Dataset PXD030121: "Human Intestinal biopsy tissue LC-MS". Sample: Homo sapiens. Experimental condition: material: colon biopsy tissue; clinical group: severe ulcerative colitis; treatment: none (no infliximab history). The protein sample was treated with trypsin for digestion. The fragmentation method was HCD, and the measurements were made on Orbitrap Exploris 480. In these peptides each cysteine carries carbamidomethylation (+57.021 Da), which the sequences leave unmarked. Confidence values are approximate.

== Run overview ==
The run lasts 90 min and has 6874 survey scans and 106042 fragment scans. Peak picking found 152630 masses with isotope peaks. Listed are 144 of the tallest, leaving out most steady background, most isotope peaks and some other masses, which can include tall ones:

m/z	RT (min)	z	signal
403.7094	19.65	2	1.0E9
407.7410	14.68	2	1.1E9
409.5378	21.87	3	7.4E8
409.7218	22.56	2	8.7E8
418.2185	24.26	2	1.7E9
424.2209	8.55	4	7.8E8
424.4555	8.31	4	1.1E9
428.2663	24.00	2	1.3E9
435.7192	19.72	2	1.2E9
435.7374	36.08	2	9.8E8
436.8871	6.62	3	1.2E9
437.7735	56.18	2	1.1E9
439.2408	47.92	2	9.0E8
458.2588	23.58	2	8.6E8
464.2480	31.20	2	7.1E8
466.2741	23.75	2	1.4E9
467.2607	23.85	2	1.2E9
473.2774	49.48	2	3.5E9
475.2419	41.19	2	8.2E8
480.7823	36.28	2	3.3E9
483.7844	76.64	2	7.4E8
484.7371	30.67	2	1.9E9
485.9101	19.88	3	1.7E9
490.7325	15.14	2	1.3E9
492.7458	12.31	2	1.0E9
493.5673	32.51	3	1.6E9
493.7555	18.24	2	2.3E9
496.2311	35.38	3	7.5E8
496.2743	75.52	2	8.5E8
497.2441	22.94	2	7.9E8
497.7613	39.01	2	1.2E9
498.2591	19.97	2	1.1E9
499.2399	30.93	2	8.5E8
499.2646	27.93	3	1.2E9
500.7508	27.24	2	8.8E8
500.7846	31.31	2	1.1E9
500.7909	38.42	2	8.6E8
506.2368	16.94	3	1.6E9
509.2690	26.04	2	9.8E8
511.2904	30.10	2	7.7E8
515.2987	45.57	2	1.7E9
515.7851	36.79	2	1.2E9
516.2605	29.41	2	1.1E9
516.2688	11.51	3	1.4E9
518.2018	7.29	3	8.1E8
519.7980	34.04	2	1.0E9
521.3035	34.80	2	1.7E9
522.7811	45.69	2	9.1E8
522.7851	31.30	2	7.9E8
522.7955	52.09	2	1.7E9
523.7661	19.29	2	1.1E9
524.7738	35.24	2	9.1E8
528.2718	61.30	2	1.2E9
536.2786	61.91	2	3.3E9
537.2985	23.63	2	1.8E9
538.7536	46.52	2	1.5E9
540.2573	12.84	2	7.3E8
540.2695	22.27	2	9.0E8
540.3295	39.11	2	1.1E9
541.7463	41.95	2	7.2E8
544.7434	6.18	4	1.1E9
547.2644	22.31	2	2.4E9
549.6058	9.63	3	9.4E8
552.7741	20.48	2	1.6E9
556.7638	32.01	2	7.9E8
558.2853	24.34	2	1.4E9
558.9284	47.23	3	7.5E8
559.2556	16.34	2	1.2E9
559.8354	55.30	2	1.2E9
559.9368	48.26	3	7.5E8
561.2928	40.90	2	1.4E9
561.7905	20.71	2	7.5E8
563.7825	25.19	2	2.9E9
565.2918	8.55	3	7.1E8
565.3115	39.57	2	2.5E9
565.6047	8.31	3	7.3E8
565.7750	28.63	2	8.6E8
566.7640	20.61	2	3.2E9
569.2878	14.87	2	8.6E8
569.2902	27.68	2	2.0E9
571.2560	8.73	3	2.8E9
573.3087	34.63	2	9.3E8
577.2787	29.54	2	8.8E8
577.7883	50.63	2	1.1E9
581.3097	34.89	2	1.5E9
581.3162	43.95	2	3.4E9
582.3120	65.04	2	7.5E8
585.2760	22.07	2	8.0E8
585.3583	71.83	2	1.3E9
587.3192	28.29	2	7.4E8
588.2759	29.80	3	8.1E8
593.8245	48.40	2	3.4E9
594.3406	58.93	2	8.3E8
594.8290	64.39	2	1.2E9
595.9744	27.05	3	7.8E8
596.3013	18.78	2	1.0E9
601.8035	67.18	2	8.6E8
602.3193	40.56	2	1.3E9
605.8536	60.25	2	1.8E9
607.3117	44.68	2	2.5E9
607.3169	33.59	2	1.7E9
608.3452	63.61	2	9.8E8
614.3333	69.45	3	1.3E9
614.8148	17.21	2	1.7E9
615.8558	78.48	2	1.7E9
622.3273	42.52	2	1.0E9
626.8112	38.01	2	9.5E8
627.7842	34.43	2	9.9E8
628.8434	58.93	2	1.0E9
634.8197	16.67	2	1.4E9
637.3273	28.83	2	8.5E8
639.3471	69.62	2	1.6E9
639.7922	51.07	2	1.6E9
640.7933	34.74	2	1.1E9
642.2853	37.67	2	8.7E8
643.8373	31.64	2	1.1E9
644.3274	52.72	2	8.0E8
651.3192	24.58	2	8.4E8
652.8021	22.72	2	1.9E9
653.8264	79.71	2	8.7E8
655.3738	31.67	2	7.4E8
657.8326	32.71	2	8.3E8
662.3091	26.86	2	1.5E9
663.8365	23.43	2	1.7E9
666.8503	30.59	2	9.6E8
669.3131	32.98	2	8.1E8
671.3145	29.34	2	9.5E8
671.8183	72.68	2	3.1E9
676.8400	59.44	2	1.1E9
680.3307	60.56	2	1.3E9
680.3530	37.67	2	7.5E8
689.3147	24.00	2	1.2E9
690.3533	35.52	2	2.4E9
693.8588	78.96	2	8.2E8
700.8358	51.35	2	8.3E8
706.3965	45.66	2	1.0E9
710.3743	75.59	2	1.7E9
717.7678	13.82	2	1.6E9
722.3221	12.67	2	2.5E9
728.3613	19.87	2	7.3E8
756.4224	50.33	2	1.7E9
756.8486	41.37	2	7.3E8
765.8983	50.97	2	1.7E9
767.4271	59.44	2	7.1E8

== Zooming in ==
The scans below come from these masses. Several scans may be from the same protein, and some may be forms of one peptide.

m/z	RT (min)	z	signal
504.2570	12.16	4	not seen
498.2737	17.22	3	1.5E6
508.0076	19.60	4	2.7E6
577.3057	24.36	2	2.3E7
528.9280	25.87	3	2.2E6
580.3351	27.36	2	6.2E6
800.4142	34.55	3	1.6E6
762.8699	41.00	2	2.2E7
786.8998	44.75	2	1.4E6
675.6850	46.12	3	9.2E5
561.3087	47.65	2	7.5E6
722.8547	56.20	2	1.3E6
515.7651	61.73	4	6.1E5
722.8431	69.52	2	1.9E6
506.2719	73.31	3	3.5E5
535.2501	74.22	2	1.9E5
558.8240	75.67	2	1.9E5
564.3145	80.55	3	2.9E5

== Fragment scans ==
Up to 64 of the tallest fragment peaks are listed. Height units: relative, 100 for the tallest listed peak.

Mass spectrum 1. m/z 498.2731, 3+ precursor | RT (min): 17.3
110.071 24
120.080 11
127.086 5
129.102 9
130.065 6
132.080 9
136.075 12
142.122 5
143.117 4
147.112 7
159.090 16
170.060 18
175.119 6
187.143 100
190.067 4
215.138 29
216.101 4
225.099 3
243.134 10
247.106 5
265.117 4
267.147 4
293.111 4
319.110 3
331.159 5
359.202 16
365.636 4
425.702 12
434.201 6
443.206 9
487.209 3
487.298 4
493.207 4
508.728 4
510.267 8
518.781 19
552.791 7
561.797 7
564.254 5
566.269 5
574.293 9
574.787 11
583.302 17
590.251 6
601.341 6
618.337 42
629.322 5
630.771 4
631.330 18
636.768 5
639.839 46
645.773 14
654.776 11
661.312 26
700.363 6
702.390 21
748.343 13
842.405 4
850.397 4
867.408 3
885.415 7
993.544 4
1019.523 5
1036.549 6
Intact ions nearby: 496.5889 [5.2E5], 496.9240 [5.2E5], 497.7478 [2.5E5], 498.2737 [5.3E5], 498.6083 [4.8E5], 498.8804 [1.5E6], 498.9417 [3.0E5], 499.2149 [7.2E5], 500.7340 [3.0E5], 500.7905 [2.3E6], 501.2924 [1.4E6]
Peak assignments: y1 at 175.119, y3 at 359.202, y4 at 487.298, y5 at 601.341, y6 at 702.390, y8 at 1036.549, y8++ at 518.781, y9++ at 583.302, y10++ at 639.839, b2 at 215.138, y8-NH3 at 1019.523, y8-NH3++ at 510.267, y9-H2O++ at 574.293, y9-NH3++ at 574.787, y10-NH3++ at 631.330, a2 at 187.143, int. IE at 243.134, int. EY-CO at 265.117, int. EY at 293.111, immonium Y at 136.075
Rank 1: TIIEYK[Carbamyl]TNKPSR, strong
Protein: Collagen alpha-2(I) chain (COL1A2, P08123)

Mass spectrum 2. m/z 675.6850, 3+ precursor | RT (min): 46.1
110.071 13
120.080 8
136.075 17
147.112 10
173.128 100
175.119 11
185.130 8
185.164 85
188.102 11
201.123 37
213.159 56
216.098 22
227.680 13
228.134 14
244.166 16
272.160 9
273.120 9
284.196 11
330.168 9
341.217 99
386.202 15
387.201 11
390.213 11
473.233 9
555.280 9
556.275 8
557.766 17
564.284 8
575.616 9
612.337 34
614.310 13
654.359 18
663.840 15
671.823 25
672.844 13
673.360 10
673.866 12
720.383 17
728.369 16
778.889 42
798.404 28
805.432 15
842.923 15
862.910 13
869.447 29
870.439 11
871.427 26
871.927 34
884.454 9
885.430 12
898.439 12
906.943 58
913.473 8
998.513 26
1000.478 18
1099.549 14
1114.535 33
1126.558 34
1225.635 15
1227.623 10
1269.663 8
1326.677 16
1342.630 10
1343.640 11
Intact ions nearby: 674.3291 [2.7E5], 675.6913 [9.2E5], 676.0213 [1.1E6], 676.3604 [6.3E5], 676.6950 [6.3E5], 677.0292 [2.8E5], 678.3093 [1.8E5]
Peak assignments: y1 at 175.119, y3 at 387.201, y5 at 612.337, y7 at 798.404, y8 at 869.447, y9 at 1000.478, y10 at 1114.535, y10++ at 557.766, y11++ at 614.310, y12 at 1342.630, y12++ at 671.823, y13++ at 728.369, y14++ at 778.889, y15++ at 842.923, y16++ at 871.427, y17++ at 906.943, b2 at 213.159, b3 at 284.196, b4 at 341.217, b12 at 1227.623, y2-NH3 at 273.120, y16-NH3++ at 862.910, y17-NH3++ at 898.439, a2 at 185.164, int. LA at 185.130, int. IN at 228.134, y16++ iso1 at 871.927, y12 iso1 at 1343.640
Rank 1: VLAGQTLDINMAGEPKPDR, very strong
Protein: RNA-binding protein Raly (RALY, Q9UKM9)

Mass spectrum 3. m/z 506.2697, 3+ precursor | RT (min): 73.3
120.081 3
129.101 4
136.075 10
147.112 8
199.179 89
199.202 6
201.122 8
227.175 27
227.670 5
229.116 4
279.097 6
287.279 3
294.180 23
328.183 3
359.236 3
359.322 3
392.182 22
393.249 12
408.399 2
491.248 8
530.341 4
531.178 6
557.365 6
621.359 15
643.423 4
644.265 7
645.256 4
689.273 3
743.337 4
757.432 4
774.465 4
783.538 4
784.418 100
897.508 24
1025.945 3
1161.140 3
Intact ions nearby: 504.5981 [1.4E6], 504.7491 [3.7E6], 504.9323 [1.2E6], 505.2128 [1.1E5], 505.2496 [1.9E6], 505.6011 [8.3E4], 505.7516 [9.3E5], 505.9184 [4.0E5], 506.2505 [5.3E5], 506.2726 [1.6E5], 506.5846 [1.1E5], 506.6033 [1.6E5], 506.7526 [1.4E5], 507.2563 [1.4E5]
Peak assignments: y3 at 359.236, y4 at 530.341, y5 at 643.423, y6 at 774.465, b4 at 531.178, b5 at 644.265, b6 at 743.337, y6-NH3 at 757.432, immonium Y at 136.075
Rank 1: HDDYLVMLK[Carbamyl]AIR, weak
Protein: RNA transcription, translation and transport factor protein (RTRAF, Q9Y224), if the peptide is right

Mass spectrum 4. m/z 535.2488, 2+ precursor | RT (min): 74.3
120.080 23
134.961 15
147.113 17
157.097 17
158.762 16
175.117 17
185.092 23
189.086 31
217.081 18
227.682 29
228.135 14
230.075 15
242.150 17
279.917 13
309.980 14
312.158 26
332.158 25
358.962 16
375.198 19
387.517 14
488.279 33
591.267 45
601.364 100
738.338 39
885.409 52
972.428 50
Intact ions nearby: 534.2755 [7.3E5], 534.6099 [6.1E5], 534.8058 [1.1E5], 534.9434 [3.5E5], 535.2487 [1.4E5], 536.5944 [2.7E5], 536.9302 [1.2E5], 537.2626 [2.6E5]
Peak assignments: y1 at 175.117, y3 at 375.198, y5 at 591.267, y6 at 738.338, y7 at 885.409, y8 at 972.428, b2 at 185.092, b3 at 332.158, a2 at 157.097, int. TD-CO at 189.086, int. TD at 217.081, immonium F at 120.080
Rank 1: PSFFTDAER, very strong
Protein: Heat shock protein 105 kDa (HSPH1, Q92598) (or a close relative)

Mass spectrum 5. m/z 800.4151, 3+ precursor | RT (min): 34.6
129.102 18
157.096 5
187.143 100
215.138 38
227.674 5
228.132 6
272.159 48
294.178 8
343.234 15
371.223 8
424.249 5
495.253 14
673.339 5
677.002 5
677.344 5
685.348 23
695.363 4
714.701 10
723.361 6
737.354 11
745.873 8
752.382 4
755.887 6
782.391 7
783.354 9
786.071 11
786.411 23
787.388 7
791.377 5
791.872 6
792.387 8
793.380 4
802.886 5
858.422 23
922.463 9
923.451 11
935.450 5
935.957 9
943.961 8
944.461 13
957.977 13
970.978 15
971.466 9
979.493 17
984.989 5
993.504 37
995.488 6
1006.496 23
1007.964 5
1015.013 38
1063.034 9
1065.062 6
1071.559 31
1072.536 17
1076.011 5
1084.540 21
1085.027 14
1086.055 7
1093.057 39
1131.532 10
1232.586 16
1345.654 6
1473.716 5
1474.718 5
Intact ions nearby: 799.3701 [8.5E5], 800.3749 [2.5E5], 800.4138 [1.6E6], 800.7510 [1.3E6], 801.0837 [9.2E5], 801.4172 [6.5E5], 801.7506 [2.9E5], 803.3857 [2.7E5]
Peak assignments: y2 at 294.178, y4 at 495.253, y6 at 695.363, y8 at 923.451, y10 at 1131.532, y11 at 1232.586, y12 at 1345.654, y12++ at 673.339, y13 at 1473.716, y15++ at 858.422, y16++ at 943.961, y17++ at 979.493, y18++ at 1015.013, y20++ at 1093.057, b2 at 215.138, b3 at 272.159, b4 at 371.223, y1-H2O at 129.102, y6-H2O at 677.344, y7-NH3 at 792.387, y16-NH3++ at 935.450, y17-NH3++ at 970.978, y18-NH3++ at 1006.496, y20-NH3++ at 1084.540, b5-H2O at 424.249, b15-NH3++ at 787.388, b18-NH3++ at 944.461, a2 at 187.143, int. GV at 157.096, int. GVA at 228.132, y16-NH3++ iso1 at 935.957, y13 iso1 at 1474.718
Rank 1: TIGVAAK[Carbamyl]NQQITHANNTVSNFK, strong
Protein: Heat shock protein 105 kDa (HSPH1, Q92598)

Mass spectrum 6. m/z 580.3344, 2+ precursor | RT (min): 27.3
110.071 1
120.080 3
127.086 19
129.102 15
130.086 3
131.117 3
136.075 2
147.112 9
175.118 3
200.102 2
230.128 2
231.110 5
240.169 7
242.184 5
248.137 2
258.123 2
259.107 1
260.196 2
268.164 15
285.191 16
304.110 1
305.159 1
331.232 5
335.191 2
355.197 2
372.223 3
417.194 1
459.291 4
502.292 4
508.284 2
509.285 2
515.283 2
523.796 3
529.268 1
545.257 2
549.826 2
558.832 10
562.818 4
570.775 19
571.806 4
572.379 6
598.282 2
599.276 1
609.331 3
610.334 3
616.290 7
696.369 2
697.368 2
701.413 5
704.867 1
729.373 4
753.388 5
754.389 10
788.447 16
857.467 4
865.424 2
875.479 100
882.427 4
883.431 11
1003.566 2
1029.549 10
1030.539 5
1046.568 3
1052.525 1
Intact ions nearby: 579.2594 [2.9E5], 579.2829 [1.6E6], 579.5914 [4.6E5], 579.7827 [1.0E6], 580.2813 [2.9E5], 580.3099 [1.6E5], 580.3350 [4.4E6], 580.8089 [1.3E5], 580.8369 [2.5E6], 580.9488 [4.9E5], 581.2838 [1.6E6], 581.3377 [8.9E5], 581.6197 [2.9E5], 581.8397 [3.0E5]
Peak assignments: y1 at 147.112, y2 at 260.196, y3 at 331.232, y4 at 459.291, y5 at 572.379, y6 at 701.413, y7 at 788.447, y8 at 875.479, y9 at 1046.568, y9++ at 523.796, b2 at 285.191, b3 at 372.223, y1-H2O at 129.102, y1-NH3 at 130.086, y2-H2O at 242.184, y8-H2O at 857.467, y9-NH3 at 1029.549, y9-NH3++ at 515.283, b2-NH3 at 268.164, b3-NH3 at 355.197, int. QA at 200.102, int. SSE at 304.110, int. SSEL at 417.194
Rank 1: LK[Carbamyl]SSELQAIK, strong
Protein: RNA-binding protein Raly (RALY, Q9UKM9)

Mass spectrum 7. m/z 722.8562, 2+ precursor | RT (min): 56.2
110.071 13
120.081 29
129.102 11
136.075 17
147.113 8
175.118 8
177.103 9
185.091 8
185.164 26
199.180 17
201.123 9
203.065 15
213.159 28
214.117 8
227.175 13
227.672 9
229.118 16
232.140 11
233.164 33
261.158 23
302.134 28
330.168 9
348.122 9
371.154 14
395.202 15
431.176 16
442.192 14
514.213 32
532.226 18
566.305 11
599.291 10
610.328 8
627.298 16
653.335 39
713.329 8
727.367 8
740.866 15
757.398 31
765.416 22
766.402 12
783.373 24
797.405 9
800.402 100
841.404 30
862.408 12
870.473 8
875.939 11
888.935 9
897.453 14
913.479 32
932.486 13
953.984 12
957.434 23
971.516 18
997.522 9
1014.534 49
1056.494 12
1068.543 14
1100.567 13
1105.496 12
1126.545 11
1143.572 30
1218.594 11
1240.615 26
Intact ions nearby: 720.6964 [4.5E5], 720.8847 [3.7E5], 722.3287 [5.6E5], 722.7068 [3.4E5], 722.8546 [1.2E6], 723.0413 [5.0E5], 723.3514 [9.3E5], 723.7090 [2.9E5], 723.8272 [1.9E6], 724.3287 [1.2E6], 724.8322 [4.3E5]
Peak assignments: y1 at 175.118, y2 at 232.140, y3 at 395.202, y4 at 566.305, y5 at 653.335, y6 at 800.402, y7 at 913.479, y8 at 1014.534, y9 at 1143.572, b2 at 203.065, b3 at 302.134, b4 at 431.176, b5 at 532.226, y6-NH3 at 783.373, y9-NH3 at 1126.545, b5-H2O at 514.213, b6-H2O at 627.298, int. VE-CO at 201.123, int. VE at 229.118, int. IF-CO at 233.164, int. IF at 261.158, immonium F at 120.081, immonium Y at 136.075
Rank 1: SDVETIFSK[Carbamyl]YGR, strong
Protein: RNA-binding protein Raly (RALY, Q9UKM9)

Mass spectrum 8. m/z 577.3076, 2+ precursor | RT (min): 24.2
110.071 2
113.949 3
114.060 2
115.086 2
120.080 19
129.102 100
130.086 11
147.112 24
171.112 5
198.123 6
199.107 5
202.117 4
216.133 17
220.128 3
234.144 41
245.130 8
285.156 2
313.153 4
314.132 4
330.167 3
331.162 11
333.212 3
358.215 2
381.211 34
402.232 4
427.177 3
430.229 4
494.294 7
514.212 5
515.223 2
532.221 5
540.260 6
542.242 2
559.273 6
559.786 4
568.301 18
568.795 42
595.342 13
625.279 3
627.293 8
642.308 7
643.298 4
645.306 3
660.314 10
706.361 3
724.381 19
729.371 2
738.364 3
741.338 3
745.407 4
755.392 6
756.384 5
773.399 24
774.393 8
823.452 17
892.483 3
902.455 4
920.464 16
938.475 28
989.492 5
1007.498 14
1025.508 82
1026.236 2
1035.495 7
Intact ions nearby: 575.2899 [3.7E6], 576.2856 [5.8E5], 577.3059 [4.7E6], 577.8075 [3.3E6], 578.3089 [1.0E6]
Peak assignments: y1 at 147.112, y2 at 234.144, y3 at 381.211, y4 at 494.294, y5 at 595.342, y6 at 724.381, y7 at 823.452, y8 at 938.475, y9 at 1025.508, b2 at 216.133, b3 at 331.162, b4 at 430.229, b5 at 559.273, b6 at 660.314, b7 at 773.399, b8 at 920.464, b9 at 1007.498, y1-H2O at 129.102, y1-NH3 at 130.086, b2-H2O at 198.123, b2-NH3 at 199.107, b3-NH3 at 314.132, b5-NH3 at 542.242, b6-H2O at 642.308, b7-H2O at 755.392, b8-H2O at 902.455, b9-H2O at 989.492, a4 at 402.232, a7 at 745.407, precursor-H2O++ at 568.301, precursor-NH3++ at 568.795, int. VET at 330.167, immonium F at 120.080
Rank 1: KSDVETIFSK, very strong
Protein: RNA-binding protein Raly (RALY, Q9UKM9)

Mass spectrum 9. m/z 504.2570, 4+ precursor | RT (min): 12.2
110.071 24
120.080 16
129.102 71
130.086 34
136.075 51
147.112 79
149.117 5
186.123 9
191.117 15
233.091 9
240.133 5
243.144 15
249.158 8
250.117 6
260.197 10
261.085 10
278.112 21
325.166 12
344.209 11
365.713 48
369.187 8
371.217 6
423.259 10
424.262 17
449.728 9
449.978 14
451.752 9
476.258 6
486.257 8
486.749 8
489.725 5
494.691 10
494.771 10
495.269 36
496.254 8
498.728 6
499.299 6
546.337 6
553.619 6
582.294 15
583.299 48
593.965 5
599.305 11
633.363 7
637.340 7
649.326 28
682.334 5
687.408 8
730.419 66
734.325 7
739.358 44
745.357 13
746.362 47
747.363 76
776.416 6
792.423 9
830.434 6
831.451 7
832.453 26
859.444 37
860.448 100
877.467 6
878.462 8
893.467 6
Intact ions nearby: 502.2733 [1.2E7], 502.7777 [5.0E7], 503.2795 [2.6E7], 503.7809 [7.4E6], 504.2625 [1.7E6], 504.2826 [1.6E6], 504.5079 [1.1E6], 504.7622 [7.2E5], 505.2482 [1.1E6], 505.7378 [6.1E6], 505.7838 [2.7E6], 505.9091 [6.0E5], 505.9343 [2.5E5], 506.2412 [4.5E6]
Peak assignments: y1 at 147.112, y5 at 649.326, y5++ at 325.166, y14+++ at 553.619, y15+++ at 599.305, y15++++ at 449.728, b9++ at 498.728, y1-H2O at 129.102, y1-NH3 at 130.086, b9-H2O++ at 489.725, a2 at 191.117, immonium H at 110.071, immonium F at 120.080, immonium Y at 136.075, y15++++ iso1 at 449.978
Rank 1: AFHSSLHESIQKPYNQK, strong
Protein: Plasma membrane calcium-transporting ATPase 4 (ATP2B4, P23634)

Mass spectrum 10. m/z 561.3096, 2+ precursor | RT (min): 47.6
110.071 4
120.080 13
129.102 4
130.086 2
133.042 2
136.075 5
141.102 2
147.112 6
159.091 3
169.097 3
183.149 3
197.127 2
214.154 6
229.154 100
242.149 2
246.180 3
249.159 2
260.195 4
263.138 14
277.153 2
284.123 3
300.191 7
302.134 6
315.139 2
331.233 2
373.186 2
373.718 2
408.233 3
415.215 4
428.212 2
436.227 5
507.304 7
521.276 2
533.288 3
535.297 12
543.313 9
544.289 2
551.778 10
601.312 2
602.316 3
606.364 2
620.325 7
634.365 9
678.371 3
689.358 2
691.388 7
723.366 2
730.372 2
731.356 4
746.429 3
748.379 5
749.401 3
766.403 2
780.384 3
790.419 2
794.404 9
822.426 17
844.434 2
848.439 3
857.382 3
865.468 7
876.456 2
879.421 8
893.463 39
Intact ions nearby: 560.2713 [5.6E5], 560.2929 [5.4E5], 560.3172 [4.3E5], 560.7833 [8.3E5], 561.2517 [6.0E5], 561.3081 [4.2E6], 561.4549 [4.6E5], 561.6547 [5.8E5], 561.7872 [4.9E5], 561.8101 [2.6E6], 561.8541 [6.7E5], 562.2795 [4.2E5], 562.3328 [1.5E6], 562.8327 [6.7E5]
Peak assignments: y2 at 229.154, y3 at 300.191, b4 at 436.227, b5 at 535.297, b6 at 634.365, b7 at 691.388, b8 at 822.426, b9 at 893.463, a4 at 408.233, a5 at 507.304, a9 at 865.468, int. AP-CO at 141.102, int. AP at 169.097, immonium H at 110.071
Rank 1: LGQHVVGMAPL, very strong
Protein: Elongation factor Ts, mitochondrial (TSFM, P43897)

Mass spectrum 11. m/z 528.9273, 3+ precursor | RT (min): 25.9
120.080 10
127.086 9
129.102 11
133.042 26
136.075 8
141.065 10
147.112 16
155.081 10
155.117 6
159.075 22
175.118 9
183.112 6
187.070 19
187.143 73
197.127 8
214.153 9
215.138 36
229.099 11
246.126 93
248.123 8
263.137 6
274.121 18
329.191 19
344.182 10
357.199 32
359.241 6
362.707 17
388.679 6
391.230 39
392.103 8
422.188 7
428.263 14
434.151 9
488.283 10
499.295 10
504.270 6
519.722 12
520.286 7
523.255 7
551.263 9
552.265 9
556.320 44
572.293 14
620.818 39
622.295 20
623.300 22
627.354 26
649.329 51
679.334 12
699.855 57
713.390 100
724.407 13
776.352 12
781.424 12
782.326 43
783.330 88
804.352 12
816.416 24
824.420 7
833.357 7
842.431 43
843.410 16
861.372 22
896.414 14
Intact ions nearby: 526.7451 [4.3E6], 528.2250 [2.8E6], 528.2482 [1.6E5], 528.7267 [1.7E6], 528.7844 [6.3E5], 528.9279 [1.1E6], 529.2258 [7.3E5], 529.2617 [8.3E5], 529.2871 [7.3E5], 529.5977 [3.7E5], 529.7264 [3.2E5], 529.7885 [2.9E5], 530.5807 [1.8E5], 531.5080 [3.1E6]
Peak assignments: -
Rank 1: none found

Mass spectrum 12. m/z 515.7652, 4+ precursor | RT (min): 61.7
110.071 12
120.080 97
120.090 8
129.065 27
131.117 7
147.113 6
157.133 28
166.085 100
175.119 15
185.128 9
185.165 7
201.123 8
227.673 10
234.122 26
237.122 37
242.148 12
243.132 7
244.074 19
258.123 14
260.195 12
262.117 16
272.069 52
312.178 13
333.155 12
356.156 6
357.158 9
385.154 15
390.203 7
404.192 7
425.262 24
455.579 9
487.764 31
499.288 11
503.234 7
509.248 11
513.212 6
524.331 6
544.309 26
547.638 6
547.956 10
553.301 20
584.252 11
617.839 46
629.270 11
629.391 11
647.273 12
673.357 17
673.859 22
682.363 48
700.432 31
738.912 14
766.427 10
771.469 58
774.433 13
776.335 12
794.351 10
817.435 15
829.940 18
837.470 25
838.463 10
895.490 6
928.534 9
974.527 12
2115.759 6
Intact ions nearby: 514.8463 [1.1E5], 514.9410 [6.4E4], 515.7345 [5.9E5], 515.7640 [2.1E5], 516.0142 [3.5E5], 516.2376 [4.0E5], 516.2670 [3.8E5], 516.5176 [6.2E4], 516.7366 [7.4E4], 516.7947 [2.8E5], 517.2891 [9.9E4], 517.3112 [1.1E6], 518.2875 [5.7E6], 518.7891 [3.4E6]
Peak assignments: y1 at 175.119, y2 at 312.178, y3 at 425.262, y4 at 524.331, y6 at 766.427, y7 at 837.470, y8 at 974.527, y8++ at 487.764, y9++ at 544.309, y10++ at 617.839, y11++ at 682.363, y12++ at 738.912, y13++ at 774.433, y14++ at 838.463, b2 at 272.069, b3 at 385.154, b4 at 513.212, b5 at 584.252, y11-H2O++ at 673.357, y11-NH3++ at 673.859, y14-NH3++ at 829.940, a2 at 244.074, a3 at 357.158, int. AL-CO at 157.133, int. AL at 185.128, int. LQ at 242.148, int. LE at 243.132, int. LEF at 390.203, immonium H at 110.071, immonium F at 120.080
Rank 1: [Glu->pyro-Glu]-ECLQALEFLHANQVIHR, moderate
Protein: Serine/threonine-protein kinase PAK 2 (PAK2, Q13177), if the peptide is right

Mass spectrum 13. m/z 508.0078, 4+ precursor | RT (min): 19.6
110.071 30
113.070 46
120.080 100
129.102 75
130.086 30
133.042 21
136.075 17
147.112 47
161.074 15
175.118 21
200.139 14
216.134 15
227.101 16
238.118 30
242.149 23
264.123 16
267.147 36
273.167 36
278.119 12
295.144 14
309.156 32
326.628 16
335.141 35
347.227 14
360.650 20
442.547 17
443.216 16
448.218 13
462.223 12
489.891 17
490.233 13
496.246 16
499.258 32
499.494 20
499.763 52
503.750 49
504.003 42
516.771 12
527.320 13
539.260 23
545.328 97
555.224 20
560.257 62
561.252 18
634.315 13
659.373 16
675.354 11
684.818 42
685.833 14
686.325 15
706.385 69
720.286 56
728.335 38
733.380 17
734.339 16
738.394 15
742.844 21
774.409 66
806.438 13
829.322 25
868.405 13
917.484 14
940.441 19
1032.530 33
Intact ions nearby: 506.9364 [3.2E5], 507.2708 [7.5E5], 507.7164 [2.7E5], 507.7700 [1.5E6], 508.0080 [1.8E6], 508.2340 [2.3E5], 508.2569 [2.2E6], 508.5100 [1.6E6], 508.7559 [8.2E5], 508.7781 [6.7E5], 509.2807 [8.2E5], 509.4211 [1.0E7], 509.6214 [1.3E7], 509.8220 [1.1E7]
Peak assignments: y1 at 147.112, y3 at 347.227, y5 at 545.328, y5++ at 273.167, y6 at 659.373, y7 at 806.438, y9 at 1032.530, y9++ at 516.771, y16+++ at 634.315, b4 at 555.224, b4++ at 278.119, b5++ at 335.141, b11++ at 685.833, b12++ at 742.844, y1-H2O at 129.102, y1-NH3 at 130.086, y5-H2O at 527.320, b5-NH3++ at 326.628, b9-NH3++ at 539.260, b12-NH3++ at 734.339, precursor-NH3++++ at 503.750, immonium H at 110.071, immonium F at 120.080, immonium C(cam) at 133.042, precursor-NH3++++ iso1 at 504.003
Rank 1: KCEHNLSKPEFNPTSIK, very strong
Protein: Dynactin subunit 4 (DCTN4, Q9UJW0)

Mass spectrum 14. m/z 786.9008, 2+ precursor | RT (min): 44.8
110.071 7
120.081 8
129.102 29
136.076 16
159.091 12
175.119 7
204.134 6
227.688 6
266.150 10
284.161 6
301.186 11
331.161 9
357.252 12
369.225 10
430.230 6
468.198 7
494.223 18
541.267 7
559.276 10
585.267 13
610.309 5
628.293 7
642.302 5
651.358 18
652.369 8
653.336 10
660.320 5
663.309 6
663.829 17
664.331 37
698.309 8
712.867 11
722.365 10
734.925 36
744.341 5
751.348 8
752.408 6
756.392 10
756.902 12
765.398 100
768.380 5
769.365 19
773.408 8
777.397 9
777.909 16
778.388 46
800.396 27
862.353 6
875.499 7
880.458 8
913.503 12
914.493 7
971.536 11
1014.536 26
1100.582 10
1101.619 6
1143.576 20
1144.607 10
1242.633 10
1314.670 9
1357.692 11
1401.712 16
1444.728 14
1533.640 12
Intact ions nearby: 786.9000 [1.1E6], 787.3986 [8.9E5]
Relative to scan 7, the neutral mass is about 128.09 Da heavier. The peaks in common include scan 7's y1, y5, y6, y8 and y9. Shifted by that mass: scan 7's b2 to 331.161 (b3 here), b3 to 430.230 (b4 here), b4 to 559.276 (b5 here), b5 to 660.320 (b6 here).
Peak assignments: y1 at 175.119, y5 at 653.336, y6 at 800.396, y7 at 913.503, y8 at 1014.536, y9 at 1143.576, y10 at 1242.633, y11 at 1357.692, y12 at 1444.728, b3 at 331.161, b4 at 430.230, b5 at 559.276, b6 at 660.320, b7 at 773.408, b5-H2O at 541.267, b6-H2O at 642.302, b7-NH3 at 756.392, precursor-H2O++ at 777.909, precursor-NH3++ at 778.388, immonium F at 120.081, immonium Y at 136.076
Rank 1: KSDVETIFSK[Carbamyl]YGR, strong
Protein: RNA-binding protein Raly (RALY, Q9UKM9)

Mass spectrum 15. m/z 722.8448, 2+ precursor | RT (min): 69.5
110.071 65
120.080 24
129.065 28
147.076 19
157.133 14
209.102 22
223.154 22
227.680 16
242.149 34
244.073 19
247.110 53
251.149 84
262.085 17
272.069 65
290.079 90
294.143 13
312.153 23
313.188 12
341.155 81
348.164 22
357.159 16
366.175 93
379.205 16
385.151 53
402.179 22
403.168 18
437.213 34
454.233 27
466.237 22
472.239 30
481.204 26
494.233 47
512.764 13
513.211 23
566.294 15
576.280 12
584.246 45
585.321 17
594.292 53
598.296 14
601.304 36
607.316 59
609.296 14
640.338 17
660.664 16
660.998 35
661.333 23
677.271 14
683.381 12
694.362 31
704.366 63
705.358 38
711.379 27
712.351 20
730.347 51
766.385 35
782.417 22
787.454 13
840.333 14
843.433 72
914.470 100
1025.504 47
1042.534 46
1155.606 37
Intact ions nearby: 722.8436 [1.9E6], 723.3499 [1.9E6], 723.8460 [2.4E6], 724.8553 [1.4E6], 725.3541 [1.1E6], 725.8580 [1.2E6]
Peak assignments: y3 at 341.155, y4 at 454.233, y5 at 601.304, y6 at 730.347, y7 at 843.433, y8 at 914.470, y9 at 1042.534, y10 at 1155.606, b2 at 290.079, b3 at 403.168, y4-NH3 at 437.213, y6-NH3++ at 357.159, y9-NH3 at 1025.504, y9-H2O++ at 512.764, b2-H2O at 272.069, b3-H2O at 385.151, b4-H2O at 513.211, b5-H2O at 584.246, a2 at 262.085, int. HA at 209.102, int. LH-CO at 223.154, int. LQ at 242.149, int. LH at 251.149, int. CLQ at 402.179, immonium H at 110.071, immonium F at 120.080
Rank 1: ECLQALEFLHAN, very strong
Protein: Serine/threonine-protein kinase PAK 2 (PAK2, Q13177)

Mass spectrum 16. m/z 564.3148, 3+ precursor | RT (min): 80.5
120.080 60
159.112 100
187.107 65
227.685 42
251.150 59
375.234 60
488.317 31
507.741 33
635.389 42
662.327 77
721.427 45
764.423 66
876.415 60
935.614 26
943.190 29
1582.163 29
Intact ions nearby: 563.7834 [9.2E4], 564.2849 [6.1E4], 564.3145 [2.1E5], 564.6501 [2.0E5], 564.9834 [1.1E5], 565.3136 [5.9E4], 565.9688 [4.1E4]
Peak assignments: y3 at 375.234, y4 at 488.317, y5 at 635.389, y6 at 764.423, b2 at 187.107, a2 at 159.112, immonium F at 120.080
Rank 1: SVLTGGLDALEFIGK[Carbamyl]K, very weak
Protein: Protein NOXP20 (FAM114A1, Q8IWE2), if the peptide is right

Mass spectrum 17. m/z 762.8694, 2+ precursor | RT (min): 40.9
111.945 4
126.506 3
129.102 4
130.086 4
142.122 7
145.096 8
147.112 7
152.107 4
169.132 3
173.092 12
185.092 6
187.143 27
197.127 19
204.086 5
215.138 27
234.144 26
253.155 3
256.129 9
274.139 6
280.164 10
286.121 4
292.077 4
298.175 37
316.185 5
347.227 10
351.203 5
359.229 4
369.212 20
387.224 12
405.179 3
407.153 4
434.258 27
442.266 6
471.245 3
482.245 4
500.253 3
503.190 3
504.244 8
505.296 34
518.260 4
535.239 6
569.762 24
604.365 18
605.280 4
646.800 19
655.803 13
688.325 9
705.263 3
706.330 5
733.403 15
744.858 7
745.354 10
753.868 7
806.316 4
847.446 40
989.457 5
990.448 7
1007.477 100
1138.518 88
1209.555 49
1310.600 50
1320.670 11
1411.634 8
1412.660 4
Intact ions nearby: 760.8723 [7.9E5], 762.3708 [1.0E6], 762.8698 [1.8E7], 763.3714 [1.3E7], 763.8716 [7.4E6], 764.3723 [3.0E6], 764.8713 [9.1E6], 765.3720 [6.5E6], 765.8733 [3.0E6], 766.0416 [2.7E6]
Peak assignments: y1 at 147.112, y2 at 234.144, y3 at 347.227, y4 at 434.258, y5 at 505.296, y6 at 604.365, y7 at 733.403, y8 at 847.446, y9 at 1007.477, y9++ at 504.244, y10 at 1138.518, y10++ at 569.762, y11 at 1209.555, y11++ at 605.280, y12 at 1310.600, y12++ at 655.803, y13++ at 706.330, b2 at 215.138, b3 at 316.185, b4 at 387.224, b5 at 518.260, y1-H2O at 129.102, y1-NH3 at 130.086, y9-NH3 at 990.448, y12-H2O++ at 646.800, b2-H2O at 197.127, b3-H2O at 298.175, b4-H2O at 369.212, b5-H2O at 500.253, a2 at 187.143, a4 at 359.229, precursor-H2O++ at 753.868, int. TA-CO at 145.096, int. TA at 173.092, int. TTA-H2O at 256.129, int. TTA at 274.139, int. MC at 292.077, int. TTAM at 405.179, int. CNEV at 503.190
Rank 1: LTTAMCNEVASLSK, very strong
Protein: Protein NOXP20 (FAM114A1, Q8IWE2)

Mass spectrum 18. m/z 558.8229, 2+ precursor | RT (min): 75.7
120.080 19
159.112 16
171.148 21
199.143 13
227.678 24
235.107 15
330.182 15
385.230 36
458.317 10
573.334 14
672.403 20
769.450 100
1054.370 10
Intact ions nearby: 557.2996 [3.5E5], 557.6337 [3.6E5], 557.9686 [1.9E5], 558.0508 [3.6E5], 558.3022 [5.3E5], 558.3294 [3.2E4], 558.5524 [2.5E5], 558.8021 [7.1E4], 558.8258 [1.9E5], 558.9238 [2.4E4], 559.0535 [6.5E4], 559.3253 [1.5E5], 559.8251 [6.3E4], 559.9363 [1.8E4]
Peak assignments: y5 at 573.334, y6 at 672.403, y7 at 769.450, y7++ at 385.230, b2 at 235.107, b3-H2O at 330.182, immonium F at 120.080
Rank 1: FSLPVDLAVR, very strong
Protein: RUN domain-containing protein 1 (RUNDC1, Q96C34)

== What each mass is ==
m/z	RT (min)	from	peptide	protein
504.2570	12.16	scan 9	AFHSSLHESIQKPYNQK	ATP2B4
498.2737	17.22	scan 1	TIIEYK[Carbamyl]TNKPSR	COL1A2
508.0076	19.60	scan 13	KCEHNLSKPEFNPTSIK	DCTN4
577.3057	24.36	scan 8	KSDVETIFSK	RALY
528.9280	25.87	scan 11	unlabelled	-
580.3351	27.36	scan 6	LK[Carbamyl]SSELQAIK	RALY
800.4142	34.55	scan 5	TIGVAAK[Carbamyl]NQQITHANNTVSNFK	HSPH1
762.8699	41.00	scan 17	LTTAMCNEVASLSK	FAM114A1
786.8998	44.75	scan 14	KSDVETIFSK[Carbamyl]YGR	RALY
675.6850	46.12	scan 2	VLAGQTLDINMAGEPKPDR	RALY
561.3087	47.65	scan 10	LGQHVVGMAPL	TSFM
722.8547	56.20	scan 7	SDVETIFSK[Carbamyl]YGR	RALY
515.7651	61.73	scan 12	[Glu->pyro-Glu]-ECLQALEFLHANQVIHR (uncertain)	PAK2, if the peptide is right
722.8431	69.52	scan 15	ECLQALEFLHAN	PAK2
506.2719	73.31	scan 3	HDDYLVMLK[Carbamyl]AIR (only a guess)	RTRAF, if the peptide is right
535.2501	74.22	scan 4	PSFFTDAER	HSPH1 (or a close relative)
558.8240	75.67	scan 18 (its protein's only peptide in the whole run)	FSLPVDLAVR	RUNDC1 (rests on one peptide)
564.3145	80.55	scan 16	SVLTGGLDALEFIGK[Carbamyl]K (only a guess)	FAM114A1, if the peptide is right

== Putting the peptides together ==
- Scans 2, 6, 7, 8 and 14: 5 peptides of RNA-binding protein Raly (RALY, Q9UKM9). These scans cover residues 35-47, 79-97 and 182-191 of its 306 residues.
- Scans 4 and 5: 2 peptides of Heat shock protein 105 kDa (HSPH1, Q92598). These scans cover residues 47-68 and 145-153 of its 858 residues. 1 of the peptides could also come from a close relative.